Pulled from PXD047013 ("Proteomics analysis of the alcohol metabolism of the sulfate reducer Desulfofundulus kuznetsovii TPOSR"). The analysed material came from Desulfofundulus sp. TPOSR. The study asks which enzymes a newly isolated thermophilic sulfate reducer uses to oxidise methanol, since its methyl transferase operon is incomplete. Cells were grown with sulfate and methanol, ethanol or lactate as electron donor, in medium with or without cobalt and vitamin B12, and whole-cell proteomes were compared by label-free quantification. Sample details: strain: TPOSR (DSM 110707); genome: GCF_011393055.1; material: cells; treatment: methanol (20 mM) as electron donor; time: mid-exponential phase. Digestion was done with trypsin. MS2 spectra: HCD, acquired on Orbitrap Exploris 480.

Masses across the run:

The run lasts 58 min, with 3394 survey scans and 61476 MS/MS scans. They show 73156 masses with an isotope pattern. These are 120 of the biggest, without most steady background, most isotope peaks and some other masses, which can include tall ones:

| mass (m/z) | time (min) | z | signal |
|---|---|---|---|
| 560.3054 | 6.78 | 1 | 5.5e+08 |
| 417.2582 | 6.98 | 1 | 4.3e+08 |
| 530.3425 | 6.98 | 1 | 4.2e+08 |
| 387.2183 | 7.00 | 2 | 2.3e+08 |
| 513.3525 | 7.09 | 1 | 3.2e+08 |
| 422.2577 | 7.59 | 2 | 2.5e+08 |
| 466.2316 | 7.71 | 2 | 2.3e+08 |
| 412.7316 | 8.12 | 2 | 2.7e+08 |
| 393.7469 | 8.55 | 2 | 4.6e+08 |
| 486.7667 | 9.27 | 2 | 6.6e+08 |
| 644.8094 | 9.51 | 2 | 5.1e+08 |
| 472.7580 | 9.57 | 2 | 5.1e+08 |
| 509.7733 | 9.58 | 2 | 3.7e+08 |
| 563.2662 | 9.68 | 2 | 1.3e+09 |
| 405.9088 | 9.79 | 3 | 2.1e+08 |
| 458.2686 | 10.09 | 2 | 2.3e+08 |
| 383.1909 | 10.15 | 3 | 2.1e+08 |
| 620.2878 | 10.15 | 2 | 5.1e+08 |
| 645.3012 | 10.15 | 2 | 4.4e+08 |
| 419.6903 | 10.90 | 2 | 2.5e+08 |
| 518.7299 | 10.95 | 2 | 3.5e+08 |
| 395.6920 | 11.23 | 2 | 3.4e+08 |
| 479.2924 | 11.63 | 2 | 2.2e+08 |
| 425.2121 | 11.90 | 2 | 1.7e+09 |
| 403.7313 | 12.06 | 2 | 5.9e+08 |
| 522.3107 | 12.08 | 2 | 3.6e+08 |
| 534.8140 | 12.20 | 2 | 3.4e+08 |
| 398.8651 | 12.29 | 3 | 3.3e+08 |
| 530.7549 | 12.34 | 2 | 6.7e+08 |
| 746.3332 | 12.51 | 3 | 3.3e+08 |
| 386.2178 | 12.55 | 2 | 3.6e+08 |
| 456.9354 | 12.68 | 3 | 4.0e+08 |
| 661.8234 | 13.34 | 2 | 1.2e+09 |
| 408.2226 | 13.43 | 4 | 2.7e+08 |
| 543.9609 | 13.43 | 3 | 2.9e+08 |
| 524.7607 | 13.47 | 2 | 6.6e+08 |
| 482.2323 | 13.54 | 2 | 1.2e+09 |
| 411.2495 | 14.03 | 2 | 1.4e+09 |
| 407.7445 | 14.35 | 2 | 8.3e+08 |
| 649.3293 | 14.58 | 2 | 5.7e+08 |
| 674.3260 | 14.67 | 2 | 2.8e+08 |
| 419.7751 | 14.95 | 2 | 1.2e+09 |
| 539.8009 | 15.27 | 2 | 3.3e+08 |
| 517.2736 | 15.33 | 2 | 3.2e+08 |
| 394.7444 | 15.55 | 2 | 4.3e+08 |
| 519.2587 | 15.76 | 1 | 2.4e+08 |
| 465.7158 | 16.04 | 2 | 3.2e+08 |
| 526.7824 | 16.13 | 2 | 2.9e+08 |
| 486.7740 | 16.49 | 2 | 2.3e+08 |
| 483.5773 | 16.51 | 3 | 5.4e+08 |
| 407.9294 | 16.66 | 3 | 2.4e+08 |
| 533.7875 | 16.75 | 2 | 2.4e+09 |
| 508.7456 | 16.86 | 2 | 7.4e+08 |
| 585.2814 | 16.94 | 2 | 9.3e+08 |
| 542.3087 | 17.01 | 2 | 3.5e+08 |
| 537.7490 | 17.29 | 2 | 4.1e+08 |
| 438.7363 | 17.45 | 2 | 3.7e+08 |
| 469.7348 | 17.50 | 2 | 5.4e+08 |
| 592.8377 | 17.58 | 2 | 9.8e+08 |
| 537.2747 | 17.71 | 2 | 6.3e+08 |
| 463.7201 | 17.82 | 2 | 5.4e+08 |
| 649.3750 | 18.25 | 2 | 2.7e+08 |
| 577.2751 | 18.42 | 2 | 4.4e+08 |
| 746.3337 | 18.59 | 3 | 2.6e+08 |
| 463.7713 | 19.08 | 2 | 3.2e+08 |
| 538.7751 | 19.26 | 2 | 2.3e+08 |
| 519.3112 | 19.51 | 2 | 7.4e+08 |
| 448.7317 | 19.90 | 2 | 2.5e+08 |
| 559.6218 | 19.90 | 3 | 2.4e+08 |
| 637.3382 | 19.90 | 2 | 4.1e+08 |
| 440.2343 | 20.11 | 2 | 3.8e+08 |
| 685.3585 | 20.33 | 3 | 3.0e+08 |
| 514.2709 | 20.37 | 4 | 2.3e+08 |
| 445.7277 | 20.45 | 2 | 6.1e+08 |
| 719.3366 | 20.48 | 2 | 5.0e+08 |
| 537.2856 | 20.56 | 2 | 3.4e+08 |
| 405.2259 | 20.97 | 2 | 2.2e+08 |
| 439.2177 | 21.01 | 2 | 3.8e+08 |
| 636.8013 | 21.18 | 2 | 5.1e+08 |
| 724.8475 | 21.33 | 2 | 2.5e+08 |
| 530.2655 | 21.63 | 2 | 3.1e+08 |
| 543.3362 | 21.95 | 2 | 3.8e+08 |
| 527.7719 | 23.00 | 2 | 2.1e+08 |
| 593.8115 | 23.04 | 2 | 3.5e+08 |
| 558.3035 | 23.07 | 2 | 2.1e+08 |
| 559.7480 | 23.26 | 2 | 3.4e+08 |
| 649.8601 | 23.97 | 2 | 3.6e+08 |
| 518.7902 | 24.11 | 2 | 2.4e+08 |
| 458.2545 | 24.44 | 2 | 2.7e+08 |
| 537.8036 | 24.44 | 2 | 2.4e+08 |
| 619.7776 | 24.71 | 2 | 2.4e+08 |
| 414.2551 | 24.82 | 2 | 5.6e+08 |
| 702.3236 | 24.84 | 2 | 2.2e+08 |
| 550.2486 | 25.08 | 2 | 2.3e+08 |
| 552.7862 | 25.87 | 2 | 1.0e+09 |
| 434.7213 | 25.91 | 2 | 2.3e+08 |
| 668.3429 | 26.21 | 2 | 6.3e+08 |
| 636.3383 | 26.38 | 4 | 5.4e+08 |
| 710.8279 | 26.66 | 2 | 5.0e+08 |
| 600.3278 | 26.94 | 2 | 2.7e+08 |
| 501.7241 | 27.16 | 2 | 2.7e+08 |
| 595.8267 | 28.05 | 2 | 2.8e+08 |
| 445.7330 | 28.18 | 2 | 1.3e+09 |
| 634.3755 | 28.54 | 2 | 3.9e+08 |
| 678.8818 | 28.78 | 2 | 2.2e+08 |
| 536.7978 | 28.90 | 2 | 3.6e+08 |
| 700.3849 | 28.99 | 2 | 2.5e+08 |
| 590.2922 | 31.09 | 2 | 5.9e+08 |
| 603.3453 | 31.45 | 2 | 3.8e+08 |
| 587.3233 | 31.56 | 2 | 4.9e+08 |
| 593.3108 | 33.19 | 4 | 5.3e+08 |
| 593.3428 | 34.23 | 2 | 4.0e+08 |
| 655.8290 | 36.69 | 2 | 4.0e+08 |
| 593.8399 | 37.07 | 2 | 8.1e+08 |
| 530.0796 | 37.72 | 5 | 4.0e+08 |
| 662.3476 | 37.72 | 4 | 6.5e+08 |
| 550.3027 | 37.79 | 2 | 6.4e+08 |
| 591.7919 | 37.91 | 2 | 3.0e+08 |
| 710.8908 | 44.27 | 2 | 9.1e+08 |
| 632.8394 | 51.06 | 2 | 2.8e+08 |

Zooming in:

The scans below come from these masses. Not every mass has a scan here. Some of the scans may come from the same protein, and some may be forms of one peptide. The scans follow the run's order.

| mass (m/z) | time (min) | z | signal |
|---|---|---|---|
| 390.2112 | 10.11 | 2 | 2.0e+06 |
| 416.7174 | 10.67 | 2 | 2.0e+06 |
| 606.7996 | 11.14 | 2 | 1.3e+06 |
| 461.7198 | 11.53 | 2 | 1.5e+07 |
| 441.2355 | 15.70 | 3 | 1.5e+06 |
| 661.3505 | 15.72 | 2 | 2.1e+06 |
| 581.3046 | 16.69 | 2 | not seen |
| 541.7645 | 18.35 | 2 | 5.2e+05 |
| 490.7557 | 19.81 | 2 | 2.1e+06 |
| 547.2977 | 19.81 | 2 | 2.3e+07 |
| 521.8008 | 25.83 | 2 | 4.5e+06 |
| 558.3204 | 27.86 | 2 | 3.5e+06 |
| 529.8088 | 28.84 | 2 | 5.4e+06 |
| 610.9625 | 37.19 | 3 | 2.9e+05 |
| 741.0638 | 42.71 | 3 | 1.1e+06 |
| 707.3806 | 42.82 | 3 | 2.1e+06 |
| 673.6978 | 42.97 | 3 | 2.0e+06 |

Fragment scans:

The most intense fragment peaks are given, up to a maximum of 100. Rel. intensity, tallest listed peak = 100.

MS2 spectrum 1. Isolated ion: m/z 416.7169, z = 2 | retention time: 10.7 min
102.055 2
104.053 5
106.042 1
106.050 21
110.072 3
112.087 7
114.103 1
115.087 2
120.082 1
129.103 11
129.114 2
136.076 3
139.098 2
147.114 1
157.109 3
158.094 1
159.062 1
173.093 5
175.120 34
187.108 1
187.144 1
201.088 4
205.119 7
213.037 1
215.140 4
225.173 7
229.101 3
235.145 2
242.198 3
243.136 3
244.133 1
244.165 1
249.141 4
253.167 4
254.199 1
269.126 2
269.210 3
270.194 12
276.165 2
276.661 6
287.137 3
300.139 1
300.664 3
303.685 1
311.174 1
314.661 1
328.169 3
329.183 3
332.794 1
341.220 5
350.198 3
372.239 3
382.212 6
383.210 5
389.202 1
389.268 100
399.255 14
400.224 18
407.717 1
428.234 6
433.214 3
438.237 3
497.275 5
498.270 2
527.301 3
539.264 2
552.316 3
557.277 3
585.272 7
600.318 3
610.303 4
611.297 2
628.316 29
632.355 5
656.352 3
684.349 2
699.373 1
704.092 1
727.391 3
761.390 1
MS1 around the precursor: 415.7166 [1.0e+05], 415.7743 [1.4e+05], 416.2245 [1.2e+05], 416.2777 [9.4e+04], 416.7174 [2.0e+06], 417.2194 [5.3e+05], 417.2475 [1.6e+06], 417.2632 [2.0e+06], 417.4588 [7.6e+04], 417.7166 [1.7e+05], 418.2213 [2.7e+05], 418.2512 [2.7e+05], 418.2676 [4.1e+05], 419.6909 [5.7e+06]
First choice: AEKAPMVS
Est. probability: 99%
From: Uncharacterized protein (SAMN02745219_02948, A0A1M6KQQ0, Desulfofundulus thermosubterraneus)
Peak annotations:
- 106.050: y1
- 205.119: y2
- 433.214: y4
- 761.390: y7
- 201.088: b2
- 329.183: b3
- 400.224: b4
- 497.275: b5
- 249.141: b5++
- 628.316: b6
- 314.661: b6++
- 727.391: b7
- 187.108: y2-H2O
- 311.174: b3-H2O
- 382.212: b4-H2O
- 610.303: b6-H2O
- 173.093: a2
- 600.318: a6
- 300.139: int(APM)
- 328.169: int(PMV)
- 428.234: int(KAPM)
- 102.055: imm. E
- 104.053: imm. M

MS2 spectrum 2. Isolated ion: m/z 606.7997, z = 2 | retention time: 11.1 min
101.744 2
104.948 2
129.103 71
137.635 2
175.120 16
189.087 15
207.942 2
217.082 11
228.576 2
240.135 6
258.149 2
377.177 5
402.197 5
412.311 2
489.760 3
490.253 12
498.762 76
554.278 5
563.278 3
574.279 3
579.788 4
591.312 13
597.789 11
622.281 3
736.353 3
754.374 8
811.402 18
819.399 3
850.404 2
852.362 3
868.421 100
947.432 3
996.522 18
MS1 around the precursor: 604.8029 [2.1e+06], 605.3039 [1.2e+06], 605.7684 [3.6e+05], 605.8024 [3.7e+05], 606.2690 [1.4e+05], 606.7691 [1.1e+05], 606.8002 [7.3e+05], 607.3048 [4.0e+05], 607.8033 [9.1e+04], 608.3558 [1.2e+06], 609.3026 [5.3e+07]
First choice: SEKGGYTLSDR
Est. probability: 99%
From: Tungstate transport system substrate-binding protein (SAMN02745219_01144, A0A1M6E8P0, Desulfofundulus thermosubterraneus)
Peak annotations:
- 175.120: y1
- 377.177: y3
- 490.253: y4
- 591.312: y5
- 754.374: y6
- 811.402: y7
- 868.421: y8
- 996.522: y9
- 498.762: y9++
- 563.278: y10++
- 217.082: b2
- 402.197: b4
- 622.281: b6
- 574.279: y5-NH3
- 736.353: y6-H2O
- 850.404: y8-H2O
- 489.760: y9-H2O++
- 554.278: y10-H2O++
- 819.399: b8-NH3
- 189.087: a2
- 597.789: p-H2O++

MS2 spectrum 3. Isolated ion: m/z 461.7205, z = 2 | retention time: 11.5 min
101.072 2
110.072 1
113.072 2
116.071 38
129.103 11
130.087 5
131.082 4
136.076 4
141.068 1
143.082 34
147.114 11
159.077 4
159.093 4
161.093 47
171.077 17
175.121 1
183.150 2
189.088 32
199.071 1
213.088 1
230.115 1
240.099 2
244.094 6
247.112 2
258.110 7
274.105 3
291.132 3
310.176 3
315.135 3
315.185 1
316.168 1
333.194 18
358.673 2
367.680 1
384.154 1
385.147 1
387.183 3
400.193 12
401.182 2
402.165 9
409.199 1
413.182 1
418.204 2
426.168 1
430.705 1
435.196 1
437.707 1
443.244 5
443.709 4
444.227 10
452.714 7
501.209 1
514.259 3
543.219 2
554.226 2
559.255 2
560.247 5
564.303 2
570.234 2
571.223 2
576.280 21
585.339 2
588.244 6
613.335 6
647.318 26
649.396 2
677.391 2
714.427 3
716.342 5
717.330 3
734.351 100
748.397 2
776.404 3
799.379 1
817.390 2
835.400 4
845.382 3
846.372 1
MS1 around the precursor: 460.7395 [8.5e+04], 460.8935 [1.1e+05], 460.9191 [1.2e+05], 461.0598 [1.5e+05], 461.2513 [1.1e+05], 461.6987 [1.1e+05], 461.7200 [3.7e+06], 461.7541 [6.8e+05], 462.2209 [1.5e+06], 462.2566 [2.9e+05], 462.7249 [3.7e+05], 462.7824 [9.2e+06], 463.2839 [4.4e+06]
First choice: STSADQWK
Est. probability: 99%
From: Methyltetrahydrofolate--corrinoid methyltransferase (GFC01_12460, A0A6N7ISZ0, Desulfofundulus thermobenzoicus)
Peak annotations:
- 147.114: y1
- 333.194: y2
- 576.280: y4
- 647.318: y5
- 734.351: y6
- 367.680: y6++
- 835.400: y7
- 418.204: y7++
- 189.088: b2
- 129.103: y1-H2O
- 130.087: y1-NH3
- 315.185: y2-H2O
- 316.168: y2-NH3
- 443.244: y3-H2O
- 444.227: y3-NH3
- 559.255: y4-NH3
- 716.342: y6-H2O
- 717.330: y6-NH3
- 358.673: y6-H2O++
- 817.390: y7-H2O
- 409.199: y7-H2O++
- 171.077: b2-H2O
- 258.110: b3-H2O
- 161.093: a2
- 452.714: p-H2O++
- 131.082: int(SA-CO)
- 141.068: int(SA-H2O)
- 159.077: int(SA)
- 244.094: int(DQ)
- 274.105: int(SAD)
- 402.165: int(SADQ)
- 501.209: int(ADQW)
- 101.072: imm. Q
- 159.093: imm. W

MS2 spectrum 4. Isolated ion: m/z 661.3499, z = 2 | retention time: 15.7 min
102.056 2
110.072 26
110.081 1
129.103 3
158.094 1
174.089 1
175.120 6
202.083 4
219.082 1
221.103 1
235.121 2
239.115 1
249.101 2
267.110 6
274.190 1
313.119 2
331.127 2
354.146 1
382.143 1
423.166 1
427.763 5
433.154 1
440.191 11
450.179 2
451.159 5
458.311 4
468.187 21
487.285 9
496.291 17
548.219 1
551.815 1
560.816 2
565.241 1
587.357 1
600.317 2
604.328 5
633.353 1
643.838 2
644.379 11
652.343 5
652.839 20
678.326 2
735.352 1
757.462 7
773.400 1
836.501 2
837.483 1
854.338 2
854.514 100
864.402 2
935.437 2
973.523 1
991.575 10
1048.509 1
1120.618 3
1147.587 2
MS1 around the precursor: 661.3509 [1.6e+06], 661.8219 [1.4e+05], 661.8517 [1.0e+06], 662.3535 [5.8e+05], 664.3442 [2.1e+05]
First choice: NSEHPLGEAIVR
Est. probability: 99%
From: Copper-exporting P-type ATPase (SAMN02745219_00061, A0A1M6A907, Desulfofundulus thermosubterraneus)
Peak annotations:
- 175.120: y1
- 274.190: y2
- 458.311: y4
- 587.357: y5
- 644.379: y6
- 757.462: y7
- 854.514: y8
- 427.763: y8++
- 991.575: y9
- 496.291: y9++
- 1120.618: y10
- 560.816: y10++
- 604.328: y11++
- 202.083: b2
- 331.127: b3
- 468.187: b4
- 565.241: b5
- 678.326: b6
- 735.352: b7
- 935.437: b9
- 1048.509: b10
- 1147.587: b11
- 158.094: y1-NH3
- 836.501: y8-H2O
- 837.483: y8-NH3
- 487.285: y9-H2O++
- 551.815: y10-H2O++
- 313.119: b3-H2O
- 450.179: b4-H2O
- 451.159: b4-NH3
- 548.219: b5-NH3
- 174.089: a2
- 440.191: a4
- 652.343: p-H2O++
- 652.839: p-NH3++
- 235.121: int(HP)
- 239.115: int(EH-CO)
- 249.101: int(EH-H2O)
- 267.110: int(EH)
- 354.146: int(SEH)
- 102.056: imm. E
- 110.072: imm. H

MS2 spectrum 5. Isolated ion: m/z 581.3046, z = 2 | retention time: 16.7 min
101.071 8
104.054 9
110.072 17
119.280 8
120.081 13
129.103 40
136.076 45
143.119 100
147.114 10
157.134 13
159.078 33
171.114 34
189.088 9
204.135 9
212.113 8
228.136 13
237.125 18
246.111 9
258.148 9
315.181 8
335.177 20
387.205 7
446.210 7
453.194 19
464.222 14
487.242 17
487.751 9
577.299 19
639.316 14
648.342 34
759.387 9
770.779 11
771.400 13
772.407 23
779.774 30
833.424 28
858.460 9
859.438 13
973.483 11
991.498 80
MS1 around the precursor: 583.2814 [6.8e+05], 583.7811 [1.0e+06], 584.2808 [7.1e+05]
First choice: AVGTGQALEMGK
Est. probability: 99%
From: Tungstate transport system substrate-binding protein (SAMN02745219_01144, A0A1M6E8P0, Desulfofundulus thermosubterraneus)
Peak annotations:
- 147.114: y1
- 204.135: y2
- 335.177: y3
- 464.222: y4
- 648.342: y6
- 833.424: y8
- 991.498: y10
- 171.114: b2
- 228.136: b3
- 129.103: y1-H2O
- 446.210: y4-H2O
- 973.483: y10-H2O
- 487.242: y10-H2O++
- 143.119: a2
- 159.078: int(GT)
- 258.148: int(VGT)
- 101.071: imm. Q
- 104.054: imm. M

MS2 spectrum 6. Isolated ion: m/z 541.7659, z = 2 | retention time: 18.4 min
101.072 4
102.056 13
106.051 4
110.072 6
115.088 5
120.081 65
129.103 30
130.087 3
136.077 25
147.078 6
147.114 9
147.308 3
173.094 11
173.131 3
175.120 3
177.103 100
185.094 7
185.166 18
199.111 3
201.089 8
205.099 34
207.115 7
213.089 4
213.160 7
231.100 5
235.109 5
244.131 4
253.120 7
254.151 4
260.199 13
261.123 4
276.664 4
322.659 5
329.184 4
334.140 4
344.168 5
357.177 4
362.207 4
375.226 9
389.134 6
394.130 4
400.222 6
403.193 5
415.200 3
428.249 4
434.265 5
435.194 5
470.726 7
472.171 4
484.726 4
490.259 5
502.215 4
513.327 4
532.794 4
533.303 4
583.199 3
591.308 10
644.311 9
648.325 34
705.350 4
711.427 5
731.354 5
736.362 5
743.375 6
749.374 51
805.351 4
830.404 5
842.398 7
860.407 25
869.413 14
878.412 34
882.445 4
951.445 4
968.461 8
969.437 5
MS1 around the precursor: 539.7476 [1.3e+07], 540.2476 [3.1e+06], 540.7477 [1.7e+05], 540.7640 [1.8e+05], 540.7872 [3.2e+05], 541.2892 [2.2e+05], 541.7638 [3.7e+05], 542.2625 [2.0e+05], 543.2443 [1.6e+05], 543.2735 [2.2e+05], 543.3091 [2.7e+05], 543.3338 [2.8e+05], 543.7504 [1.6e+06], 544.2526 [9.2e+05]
Relative to scan 1, the neutral mass is about 250.10 Da heavier. The peaks in common include scan 1's b2, b3, b4 and y1.
First choice: AEKAPM(ox)VSFS
Est. probability: 85%
From: Uncharacterized protein (SAMN02745219_02948, A0A1M6KQQ0, Desulfofundulus thermosubterraneus)
Peak annotations:
- 106.051: y1
- 253.120: y2
- 882.445: y8
- 201.089: b2
- 329.184: b3
- 400.222: b4
- 644.311: b6
- 322.659: b6++
- 743.375: b7
- 235.109: y2-H2O
- 173.094: a2
- 102.056: imm. E
- 120.081: imm. F

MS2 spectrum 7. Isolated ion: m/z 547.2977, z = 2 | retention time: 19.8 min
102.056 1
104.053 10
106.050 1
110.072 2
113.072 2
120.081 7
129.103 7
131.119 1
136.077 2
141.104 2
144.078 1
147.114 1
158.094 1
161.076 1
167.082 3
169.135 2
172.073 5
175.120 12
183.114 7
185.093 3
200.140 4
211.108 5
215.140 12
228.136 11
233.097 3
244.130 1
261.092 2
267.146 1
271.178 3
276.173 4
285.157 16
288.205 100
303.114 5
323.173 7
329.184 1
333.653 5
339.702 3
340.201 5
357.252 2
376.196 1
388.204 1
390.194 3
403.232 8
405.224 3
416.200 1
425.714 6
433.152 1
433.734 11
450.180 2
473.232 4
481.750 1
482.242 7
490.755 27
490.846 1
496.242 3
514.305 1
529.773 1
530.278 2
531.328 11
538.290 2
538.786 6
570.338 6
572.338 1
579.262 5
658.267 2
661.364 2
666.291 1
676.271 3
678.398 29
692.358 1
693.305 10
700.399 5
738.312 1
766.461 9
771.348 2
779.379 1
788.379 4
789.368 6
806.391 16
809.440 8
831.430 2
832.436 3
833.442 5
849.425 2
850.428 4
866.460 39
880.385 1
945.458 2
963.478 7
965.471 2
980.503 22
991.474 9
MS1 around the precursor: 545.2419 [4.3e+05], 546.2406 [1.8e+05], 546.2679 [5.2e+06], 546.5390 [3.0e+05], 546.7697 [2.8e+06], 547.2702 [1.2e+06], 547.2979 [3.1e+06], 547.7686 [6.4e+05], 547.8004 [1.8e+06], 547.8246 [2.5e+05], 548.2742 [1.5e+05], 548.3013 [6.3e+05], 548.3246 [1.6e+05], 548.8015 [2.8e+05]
First choice: INGMFKDIR
Est. probability: 99%
From: Methyltetrahydrofolate--corrinoid methyltransferase (GFC01_12460, A0A6N7ISZ0, Desulfofundulus thermobenzoicus)
Peak annotations:
- 175.120: y1
- 288.205: y2
- 403.232: y3
- 531.328: y4
- 678.398: y5
- 339.702: y5++
- 809.440: y6
- 405.224: y6++
- 866.460: y7
- 433.734: y7++
- 980.503: y8
- 490.755: y8++
- 228.136: b2
- 285.157: b3
- 416.200: b4
- 806.391: b7
- 158.094: y1-NH3
- 271.178: y2-NH3
- 514.305: y4-NH3
- 661.364: y5-NH3
- 963.478: y8-NH3
- 481.750: y8-H2O++
- 482.242: y8-NH3++
- 211.108: b2-NH3
- 267.146: b3-H2O
- 788.379: b7-H2O
- 789.368: b7-NH3
- 200.140: a2
- 388.204: a4
- 538.290: p-H2O++
- 538.786: p-NH3++
- 144.078: int(NG-CO)
- 172.073: int(NG)
- 244.130: int(KD)
- 276.173: int(FK)
- 303.114: int(NGM)
- 450.180: int(NGMF)
- 104.053: imm. M
- 120.081: imm. F

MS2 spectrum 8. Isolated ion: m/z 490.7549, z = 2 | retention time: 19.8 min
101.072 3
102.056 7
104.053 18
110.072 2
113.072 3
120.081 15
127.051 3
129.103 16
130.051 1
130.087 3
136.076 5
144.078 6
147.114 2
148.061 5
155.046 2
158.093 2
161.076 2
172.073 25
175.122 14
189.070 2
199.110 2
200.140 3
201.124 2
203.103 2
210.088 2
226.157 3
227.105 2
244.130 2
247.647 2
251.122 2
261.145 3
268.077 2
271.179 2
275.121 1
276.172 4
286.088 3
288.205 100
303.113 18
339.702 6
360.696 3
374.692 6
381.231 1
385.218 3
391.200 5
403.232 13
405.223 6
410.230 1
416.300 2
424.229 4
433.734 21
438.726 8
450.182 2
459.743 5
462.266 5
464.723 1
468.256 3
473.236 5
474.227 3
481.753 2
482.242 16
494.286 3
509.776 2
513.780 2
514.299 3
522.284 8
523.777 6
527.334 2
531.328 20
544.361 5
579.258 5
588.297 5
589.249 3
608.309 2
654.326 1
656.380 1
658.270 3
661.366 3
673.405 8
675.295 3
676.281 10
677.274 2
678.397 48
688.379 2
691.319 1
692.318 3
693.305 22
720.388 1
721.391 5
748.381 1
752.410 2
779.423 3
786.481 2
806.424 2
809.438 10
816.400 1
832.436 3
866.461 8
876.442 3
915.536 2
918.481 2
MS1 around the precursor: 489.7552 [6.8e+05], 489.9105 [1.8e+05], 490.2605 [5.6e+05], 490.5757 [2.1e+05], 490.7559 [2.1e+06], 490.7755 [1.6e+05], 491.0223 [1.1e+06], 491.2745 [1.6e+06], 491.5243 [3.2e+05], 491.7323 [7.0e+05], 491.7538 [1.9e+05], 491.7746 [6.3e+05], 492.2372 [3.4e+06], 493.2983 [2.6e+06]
Relative to scan 7, the neutral mass is about 113.09 Da lighter. The two peak together, so the shorter may have broken off the longer in the ion source. Recurring here: scan 7's y3, y4, y5, y5++, y6, y6++, y7 and y7++. Shifted by that mass: scan 7's b3 to 172.073 (b2 here), b4 to 303.113 (b3 here), b7 to 693.305 (b6 here).
First choice: NGMFKDIR
Est. probability: 99%
From: Methyltetrahydrofolate--corrinoid methyltransferase (GFC01_12460, A0A6N7ISZ0, Desulfofundulus thermobenzoicus)
Peak annotations:
- 175.122: y1
- 288.205: y2
- 403.232: y3
- 531.328: y4
- 678.397: y5
- 339.702: y5++
- 809.438: y6
- 405.223: y6++
- 866.461: y7
- 433.734: y7++
- 172.073: b2
- 303.113: b3
- 450.182: b4
- 693.305: b6
- 158.093: y1-NH3
- 271.179: y2-NH3
- 385.218: y3-H2O
- 514.299: y4-NH3
- 661.366: y5-NH3
- 155.046: b2-NH3
- 286.088: b3-NH3
- 675.295: b6-H2O
- 676.281: b6-NH3
- 144.078: a2
- 275.121: a3
- 481.753: p-H2O++
- 482.242: p-NH3++
- 161.076: int(GM-CO)
- 189.070: int(GM)
- 244.130: int(KD)
- 276.172: int(FK)
- 391.200: int(FKD)
- 104.053: imm. M
- 120.081: imm. F

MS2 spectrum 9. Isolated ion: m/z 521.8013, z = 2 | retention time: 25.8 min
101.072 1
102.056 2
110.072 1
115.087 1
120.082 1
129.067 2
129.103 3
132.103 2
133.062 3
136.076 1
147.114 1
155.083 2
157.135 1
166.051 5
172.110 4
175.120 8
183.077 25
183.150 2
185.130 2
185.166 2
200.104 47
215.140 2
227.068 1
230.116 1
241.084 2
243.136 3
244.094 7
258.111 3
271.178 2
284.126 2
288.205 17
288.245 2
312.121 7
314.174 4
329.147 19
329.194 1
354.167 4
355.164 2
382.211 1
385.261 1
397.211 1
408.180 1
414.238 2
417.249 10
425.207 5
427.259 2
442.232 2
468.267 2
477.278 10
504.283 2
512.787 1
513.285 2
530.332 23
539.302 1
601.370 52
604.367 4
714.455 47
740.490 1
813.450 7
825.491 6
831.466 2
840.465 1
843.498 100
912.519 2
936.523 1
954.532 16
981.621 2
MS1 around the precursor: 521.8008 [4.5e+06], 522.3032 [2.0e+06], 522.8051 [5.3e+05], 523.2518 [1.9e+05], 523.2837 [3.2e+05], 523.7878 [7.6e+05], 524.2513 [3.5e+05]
First choice: AQELALELR
Est. probability: 99%
From: DUF881 domain-containing protein (GFC01_15095, A0A6N7IU01, Desulfofundulus thermobenzoicus)
Peak annotations:
- 175.120: y1
- 288.205: y2
- 417.249: y3
- 530.332: y4
- 601.370: y5
- 714.455: y6
- 843.498: y7
- 200.104: b2
- 329.147: b3
- 442.232: b4
- 271.178: y2-NH3
- 825.491: y7-H2O
- 954.532: y8-NH3
- 477.278: y8-H2O++
- 183.077: b2-NH3
- 312.121: b3-NH3
- 425.207: b4-NH3
- 172.110: a2
- 414.238: a4
- 513.285: p-NH3++
- 157.135: int(LA-CO)
- 185.130: int(LA)
- 215.140: int(EL-CO)
- 230.116: int(QE-CO)
- 243.136: int(EL)
- 258.111: int(QE)
- 314.174: int(ELA)
- 427.259: int(ELAL)
- 101.072: imm. Q
- 102.056: imm. E

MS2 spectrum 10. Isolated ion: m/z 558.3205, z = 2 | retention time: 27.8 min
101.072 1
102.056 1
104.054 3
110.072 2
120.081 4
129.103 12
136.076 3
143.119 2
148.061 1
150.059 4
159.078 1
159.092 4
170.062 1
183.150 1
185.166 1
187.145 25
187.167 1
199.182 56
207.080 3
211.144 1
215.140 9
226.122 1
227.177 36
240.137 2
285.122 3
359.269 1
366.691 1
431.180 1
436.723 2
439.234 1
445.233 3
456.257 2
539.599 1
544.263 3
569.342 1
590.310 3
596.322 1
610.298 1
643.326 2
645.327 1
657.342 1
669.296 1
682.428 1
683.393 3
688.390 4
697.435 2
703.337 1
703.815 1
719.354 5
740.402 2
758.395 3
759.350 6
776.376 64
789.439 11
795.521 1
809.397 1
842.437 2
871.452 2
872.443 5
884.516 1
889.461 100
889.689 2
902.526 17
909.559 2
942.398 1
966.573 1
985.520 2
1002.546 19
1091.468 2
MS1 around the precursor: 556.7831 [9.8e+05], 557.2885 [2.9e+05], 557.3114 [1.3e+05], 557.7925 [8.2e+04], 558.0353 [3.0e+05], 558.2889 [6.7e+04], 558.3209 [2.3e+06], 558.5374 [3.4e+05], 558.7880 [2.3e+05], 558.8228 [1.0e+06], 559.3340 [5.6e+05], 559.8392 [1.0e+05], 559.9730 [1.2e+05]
First choice: ILIGERINGM
Est. probability: 99%
From: Methyltetrahydrofolate--corrinoid methyltransferase (GFC01_12460, A0A6N7ISZ0, Desulfofundulus thermobenzoicus)
Peak annotations:
- 150.059: y1
- 207.080: y2
- 590.310: y5
- 719.354: y6
- 776.376: y7
- 889.461: y8
- 445.233: y8++
- 1002.546: y9
- 227.177: b2
- 682.428: b6
- 909.559: b8
- 966.573: b9
- 759.350: y7-NH3
- 871.452: y8-H2O
- 436.723: y8-NH3++
- 985.520: y9-NH3
- 199.182: a2
- 456.257: int(IGER)
- 102.056: imm. E
- 104.054: imm. M

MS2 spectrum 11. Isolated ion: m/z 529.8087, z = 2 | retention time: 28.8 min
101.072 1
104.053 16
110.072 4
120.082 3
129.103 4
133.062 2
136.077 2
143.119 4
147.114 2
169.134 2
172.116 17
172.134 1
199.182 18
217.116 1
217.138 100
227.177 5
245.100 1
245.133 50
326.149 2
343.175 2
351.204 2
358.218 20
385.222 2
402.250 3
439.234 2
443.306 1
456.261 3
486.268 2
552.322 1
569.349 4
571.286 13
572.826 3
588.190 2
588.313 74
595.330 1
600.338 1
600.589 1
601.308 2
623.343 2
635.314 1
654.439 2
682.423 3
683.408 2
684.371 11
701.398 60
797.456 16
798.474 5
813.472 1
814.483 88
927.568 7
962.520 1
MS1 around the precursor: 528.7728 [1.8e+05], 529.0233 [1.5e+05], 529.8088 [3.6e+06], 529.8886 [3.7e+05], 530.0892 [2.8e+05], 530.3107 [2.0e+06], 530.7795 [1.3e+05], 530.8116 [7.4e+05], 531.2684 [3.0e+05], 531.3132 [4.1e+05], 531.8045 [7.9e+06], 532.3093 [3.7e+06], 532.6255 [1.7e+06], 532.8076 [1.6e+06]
First choice: MILIGERIN
Est. probability: 99%
From: Methyltetrahydrofolate--corrinoid methyltransferase (GFC01_12460, A0A6N7ISZ0, Desulfofundulus thermobenzoicus)
Peak annotations:
- 133.062: y1
- 402.250: y3
- 588.313: y5
- 701.398: y6
- 351.204: y6++
- 814.483: y7
- 927.568: y8
- 245.133: b2
- 358.218: b3
- 813.472: b7
- 385.222: y3-NH3
- 571.286: y5-NH3
- 684.371: y6-NH3
- 797.456: y7-NH3
- 217.138: a2
- 199.182: int(IL-CO)
- 227.177: int(IL)
- 343.175: int(GER)
- 456.261: int(IGER)
- 104.053: imm. M

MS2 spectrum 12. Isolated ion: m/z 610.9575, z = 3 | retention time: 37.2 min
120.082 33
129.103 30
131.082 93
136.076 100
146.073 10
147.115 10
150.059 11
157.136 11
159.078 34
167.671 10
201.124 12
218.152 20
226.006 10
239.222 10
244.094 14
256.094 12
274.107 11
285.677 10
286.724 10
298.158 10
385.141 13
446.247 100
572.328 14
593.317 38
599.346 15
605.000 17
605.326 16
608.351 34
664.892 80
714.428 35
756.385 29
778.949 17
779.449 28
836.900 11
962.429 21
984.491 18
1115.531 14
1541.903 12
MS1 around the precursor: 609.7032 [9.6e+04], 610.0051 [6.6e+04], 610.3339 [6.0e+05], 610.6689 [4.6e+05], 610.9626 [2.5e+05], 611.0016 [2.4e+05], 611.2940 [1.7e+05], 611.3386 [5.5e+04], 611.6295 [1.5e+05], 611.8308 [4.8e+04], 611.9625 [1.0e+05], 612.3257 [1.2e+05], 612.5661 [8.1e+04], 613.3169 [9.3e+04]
First choice: SADQWKMDIYFPMAK
Est. probability: 99%
From: Methyltetrahydrofolate--corrinoid methyltransferase (GFC01_12460, A0A6N7ISZ0, Desulfofundulus thermobenzoicus)
Peak annotations:
- 147.115: y1
- 218.152: y2
- 446.247: y4
- 593.317: y5
- 756.385: y6
- 984.491: y8
- 1115.531: y9
- 836.900: y13++
- 159.078: b2
- 274.107: b3
- 962.429: b8
- 129.103: y1-H2O
- 201.124: y2-NH3
- 256.094: b3-H2O
- 385.141: b4-NH3
- 131.082: a2
- 244.094: int(DQ)
- 120.082: imm. F
- 136.076: imm. Y

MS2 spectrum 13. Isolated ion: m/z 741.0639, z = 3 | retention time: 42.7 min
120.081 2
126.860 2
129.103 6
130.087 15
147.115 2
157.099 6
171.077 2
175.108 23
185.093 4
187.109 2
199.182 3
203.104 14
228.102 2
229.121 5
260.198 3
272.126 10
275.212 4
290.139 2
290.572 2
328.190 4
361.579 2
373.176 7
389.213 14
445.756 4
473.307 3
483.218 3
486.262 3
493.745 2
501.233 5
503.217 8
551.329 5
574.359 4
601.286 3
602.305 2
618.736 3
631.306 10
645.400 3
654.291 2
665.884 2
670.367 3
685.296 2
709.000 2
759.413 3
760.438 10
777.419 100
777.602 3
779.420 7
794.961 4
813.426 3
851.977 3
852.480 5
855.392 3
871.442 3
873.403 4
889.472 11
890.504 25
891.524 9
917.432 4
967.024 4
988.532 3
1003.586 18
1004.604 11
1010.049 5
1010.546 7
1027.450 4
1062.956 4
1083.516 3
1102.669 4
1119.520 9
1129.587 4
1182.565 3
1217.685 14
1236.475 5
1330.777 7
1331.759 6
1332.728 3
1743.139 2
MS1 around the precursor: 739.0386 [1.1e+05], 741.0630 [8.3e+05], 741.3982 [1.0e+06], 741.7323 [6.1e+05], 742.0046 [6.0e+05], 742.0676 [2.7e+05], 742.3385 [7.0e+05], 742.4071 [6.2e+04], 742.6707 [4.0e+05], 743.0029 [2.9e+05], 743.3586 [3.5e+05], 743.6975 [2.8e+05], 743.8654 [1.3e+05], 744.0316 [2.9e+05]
First choice: TTSTQDSGLLDVLIPEFEKK
Est. probability: 99%
From: Tungstate transport system substrate-binding protein (SAMN02745219_01144, A0A1M6E8P0, Desulfofundulus thermosubterraneus)
Peak annotations:
- 147.115: y1
- 275.212: y2
- 551.329: y4
- 777.419: y6
- 389.213: y6++
- 890.504: y7
- 445.756: y7++
- 1003.586: y8
- 1102.669: y9
- 1217.685: y10
- 1330.777: y11
- 665.884: y11++
- 851.977: y15++
- 1010.049: y18++
- 203.104: b2
- 290.139: b3
- 1119.520: b11
- 129.103: y1-H2O
- 130.087: y1-NH3
- 759.413: y6-H2O
- 185.093: b2-H2O
- 272.126: b3-H2O
- 373.176: b4-H2O
- 501.233: b5-H2O
- 873.403: b9-H2O
- 175.108: a2
- 229.121: int(LD)
- 328.190: int(LDV)
- 503.217: int(PEFE)
- 120.081: imm. F
- 852.480: y15++ iso1
- 1010.546: y18++ iso1

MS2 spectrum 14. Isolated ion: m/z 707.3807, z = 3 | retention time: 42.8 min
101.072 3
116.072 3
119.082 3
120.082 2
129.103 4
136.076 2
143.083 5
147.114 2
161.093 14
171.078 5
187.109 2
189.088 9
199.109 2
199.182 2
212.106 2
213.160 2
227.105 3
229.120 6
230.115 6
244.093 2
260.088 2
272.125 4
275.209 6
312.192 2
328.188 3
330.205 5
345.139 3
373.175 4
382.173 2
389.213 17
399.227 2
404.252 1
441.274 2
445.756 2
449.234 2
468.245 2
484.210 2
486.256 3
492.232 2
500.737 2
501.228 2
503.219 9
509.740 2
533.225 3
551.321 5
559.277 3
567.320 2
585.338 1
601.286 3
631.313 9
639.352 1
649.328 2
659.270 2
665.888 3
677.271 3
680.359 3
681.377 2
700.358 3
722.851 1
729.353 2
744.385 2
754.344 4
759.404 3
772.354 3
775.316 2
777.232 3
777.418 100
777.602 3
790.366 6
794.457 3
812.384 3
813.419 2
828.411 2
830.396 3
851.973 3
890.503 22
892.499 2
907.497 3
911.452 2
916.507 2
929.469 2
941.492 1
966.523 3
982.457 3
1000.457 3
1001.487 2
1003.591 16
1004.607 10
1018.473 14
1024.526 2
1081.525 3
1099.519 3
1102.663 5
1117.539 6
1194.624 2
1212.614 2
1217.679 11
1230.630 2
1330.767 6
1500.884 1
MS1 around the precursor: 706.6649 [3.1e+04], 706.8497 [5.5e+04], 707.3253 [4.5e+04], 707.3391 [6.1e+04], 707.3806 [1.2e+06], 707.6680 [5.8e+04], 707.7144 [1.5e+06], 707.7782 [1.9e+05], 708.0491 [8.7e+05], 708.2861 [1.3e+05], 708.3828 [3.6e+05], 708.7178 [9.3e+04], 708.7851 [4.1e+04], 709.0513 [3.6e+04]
Compared with scan 13, the neutral mass is about 101.05 Da lighter. Shared peaks include scan 13's y7, y7++, y8, y9, y10, y11, y11++ and y15++. Shifted by that mass: scan 13's b3 to 189.088 (b2 here), b11 to 1018.473 (b10 here).
First choice: TSTQDSGLLDVLIPEFEKK
Est. probability: 99%
From: Tungstate transport system substrate-binding protein (SAMN02745219_01144, A0A1M6E8P0, Desulfofundulus thermosubterraneus)
Peak annotations:
- 147.114: y1
- 275.209: y2
- 404.252: y3
- 551.321: y4
- 680.359: y5
- 777.418: y6
- 389.213: y6++
- 890.503: y7
- 445.756: y7++
- 1003.591: y8
- 1102.663: y9
- 1217.679: y10
- 1330.767: y11
- 665.888: y11++
- 1500.884: y13
- 794.457: y14++
- 851.973: y15++
- 966.523: y17++
- 189.088: b2
- 533.225: b5
- 677.271: b7
- 790.366: b8
- 1018.473: b10
- 1117.539: b11
- 1230.630: b12
- 129.103: y1-H2O
- 759.404: y6-H2O
- 907.497: y16-NH3++
- 171.078: b2-H2O
- 272.125: b3-H2O
- 659.270: b7-H2O
- 772.354: b8-H2O
- 1000.457: b10-H2O
- 1099.519: b11-H2O
- 1212.614: b12-H2O
- 161.093: a2
- 199.109: int(PE-CO)
- 212.106: int(TQ-H2O)
- 213.160: int(VL)
- 227.105: int(PE)
- 229.120: int(LD)
- 230.115: int(TQ)
- 244.093: int(QD)
- 260.088: int(DSG)
- 328.188: int(LDV)
- 373.175: int(DSGL)
- 399.227: int(GLLD)
- 441.274: int(LLDV)
- 503.219: int(PEFE)
- 631.313: int(PEFEK)
- 101.072: imm. Q
- 120.082: imm. F

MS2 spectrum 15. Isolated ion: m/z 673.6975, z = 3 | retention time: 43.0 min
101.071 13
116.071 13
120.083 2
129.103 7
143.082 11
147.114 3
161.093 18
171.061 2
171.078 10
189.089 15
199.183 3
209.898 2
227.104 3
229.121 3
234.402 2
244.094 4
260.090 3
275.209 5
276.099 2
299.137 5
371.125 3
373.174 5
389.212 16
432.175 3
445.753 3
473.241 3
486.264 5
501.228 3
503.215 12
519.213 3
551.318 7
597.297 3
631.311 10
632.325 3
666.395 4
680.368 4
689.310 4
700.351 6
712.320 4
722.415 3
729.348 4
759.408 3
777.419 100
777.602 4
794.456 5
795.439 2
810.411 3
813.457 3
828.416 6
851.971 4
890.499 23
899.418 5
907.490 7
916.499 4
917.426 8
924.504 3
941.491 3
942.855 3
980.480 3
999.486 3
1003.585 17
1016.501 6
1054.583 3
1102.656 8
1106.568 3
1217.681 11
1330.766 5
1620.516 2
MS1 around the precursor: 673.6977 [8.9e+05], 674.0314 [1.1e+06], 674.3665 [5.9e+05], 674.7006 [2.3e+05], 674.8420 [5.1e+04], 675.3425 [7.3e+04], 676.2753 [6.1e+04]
Compared with scan 14, this peptide measures about 101.05 Da lighter. Recurring here: scan 14's y7, y7++, y8, y9, y10, y11, y14++ and y15++. Shifted by that mass: that scan's b5 to 432.175 (b4 here), b8 to 689.310 (b7 here), b10 to 917.426 (b9 here), b11 to 1016.501 (b10 here).
First choice: STQDSGLLDVLIPEFEKK
Est. probability: 99%
From: Tungstate transport system substrate-binding protein (SAMN02745219_01144, A0A1M6E8P0, Desulfofundulus thermosubterraneus)
Peak annotations:
- 147.114: y1
- 275.209: y2
- 551.318: y4
- 680.368: y5
- 777.419: y6
- 389.212: y6++
- 890.499: y7
- 445.753: y7++
- 1003.585: y8
- 1102.656: y9
- 1217.681: y10
- 1330.766: y11
- 794.456: y14++
- 851.971: y15++
- 189.089: b2
- 432.175: b4
- 519.213: b5
- 689.310: b7
- 917.426: b9
- 1016.501: b10
- 129.103: y1-H2O
- 759.408: y6-H2O
- 907.490: y16-NH3++
- 171.078: b2-H2O
- 299.137: b3-H2O
- 899.418: b9-H2O
- 161.093: a2
- 227.104: int(PE)
- 229.121: int(LD)
- 244.094: int(QD)
- 260.090: int(DSG)
- 373.174: int(DSGL)
- 503.215: int(PEFE)
- 631.311: int(PEFEK)
- 101.071: imm. Q
- 120.083: imm. F

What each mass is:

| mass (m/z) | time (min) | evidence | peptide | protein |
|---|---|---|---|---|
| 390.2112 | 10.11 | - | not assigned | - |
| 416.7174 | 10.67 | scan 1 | AEKAPMVS | Uncharacterized protein (A0A1M6KQQ0) |
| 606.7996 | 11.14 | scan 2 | SEKGGYTLSDR | Tungstate transport system substrate-binding protein (A0A1M6E8P0) |
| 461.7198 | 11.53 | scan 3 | STSADQWK | Methyltetrahydrofolate--corrinoid methyltransferase (A0A6N7ISZ0) |
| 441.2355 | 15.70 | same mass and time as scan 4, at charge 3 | NSEHPLGEAIVR | Copper-exporting P-type ATPase (A0A1M6A907) |
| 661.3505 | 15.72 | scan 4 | NSEHPLGEAIVR | Copper-exporting P-type ATPase (A0A1M6A907) |
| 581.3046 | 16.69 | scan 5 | AVGTGQALEMGK | Tungstate transport system substrate-binding protein (A0A1M6E8P0) |
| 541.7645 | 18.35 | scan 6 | AEKAPM(ox)VSFS | Uncharacterized protein (A0A1M6KQQ0) |
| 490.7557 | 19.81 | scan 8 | NGMFKDIR | Methyltetrahydrofolate--corrinoid methyltransferase (A0A6N7ISZ0) |
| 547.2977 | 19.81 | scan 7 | INGMFKDIR | Methyltetrahydrofolate--corrinoid methyltransferase (A0A6N7ISZ0) |
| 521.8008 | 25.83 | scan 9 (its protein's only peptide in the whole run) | AQELALELR | DUF881 domain-containing protein (A0A6N7IU01) (rests on one peptide) |
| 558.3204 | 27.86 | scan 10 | ILIGERINGM | Methyltetrahydrofolate--corrinoid methyltransferase (A0A6N7ISZ0) |
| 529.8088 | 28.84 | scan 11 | MILIGERIN | Methyltetrahydrofolate--corrinoid methyltransferase (A0A6N7ISZ0) |
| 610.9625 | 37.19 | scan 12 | SADQWKMDIYFPMAK | Methyltetrahydrofolate--corrinoid methyltransferase (A0A6N7ISZ0) |
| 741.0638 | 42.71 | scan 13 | TTSTQDSGLLDVLIPEFEKK | Tungstate transport system substrate-binding protein (A0A1M6E8P0) |
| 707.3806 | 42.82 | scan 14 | TSTQDSGLLDVLIPEFEKK | Tungstate transport system substrate-binding protein (A0A1M6E8P0) |
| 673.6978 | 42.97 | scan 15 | STQDSGLLDVLIPEFEKK | Tungstate transport system substrate-binding protein (A0A1M6E8P0) |

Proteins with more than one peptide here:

- Scans 1 and 6: 2 peptides of Uncharacterized protein (SAMN02745219_02948, A0A1M6KQQ0, Desulfofundulus thermosubterraneus). These scans cover residues 13-22 of its 108 residues.
- Scans 2, 5, 13, 14 and 15: 5 peptides of Tungstate transport system substrate-binding protein (SAMN02745219_01144, A0A1M6E8P0, Desulfofundulus thermosubterraneus). These scans cover residues 51-70, 79-90 and 201-211 of its 299 residues.
- Scans 3, 7, 8, 10, 11 and 12: 6 peptides of Methyltetrahydrofolate--corrinoid methyltransferase (GFC01_12460, A0A6N7ISZ0, Desulfofundulus thermobenzoicus). These scans cover residues 1-16 and 99-115 of its 264 residues.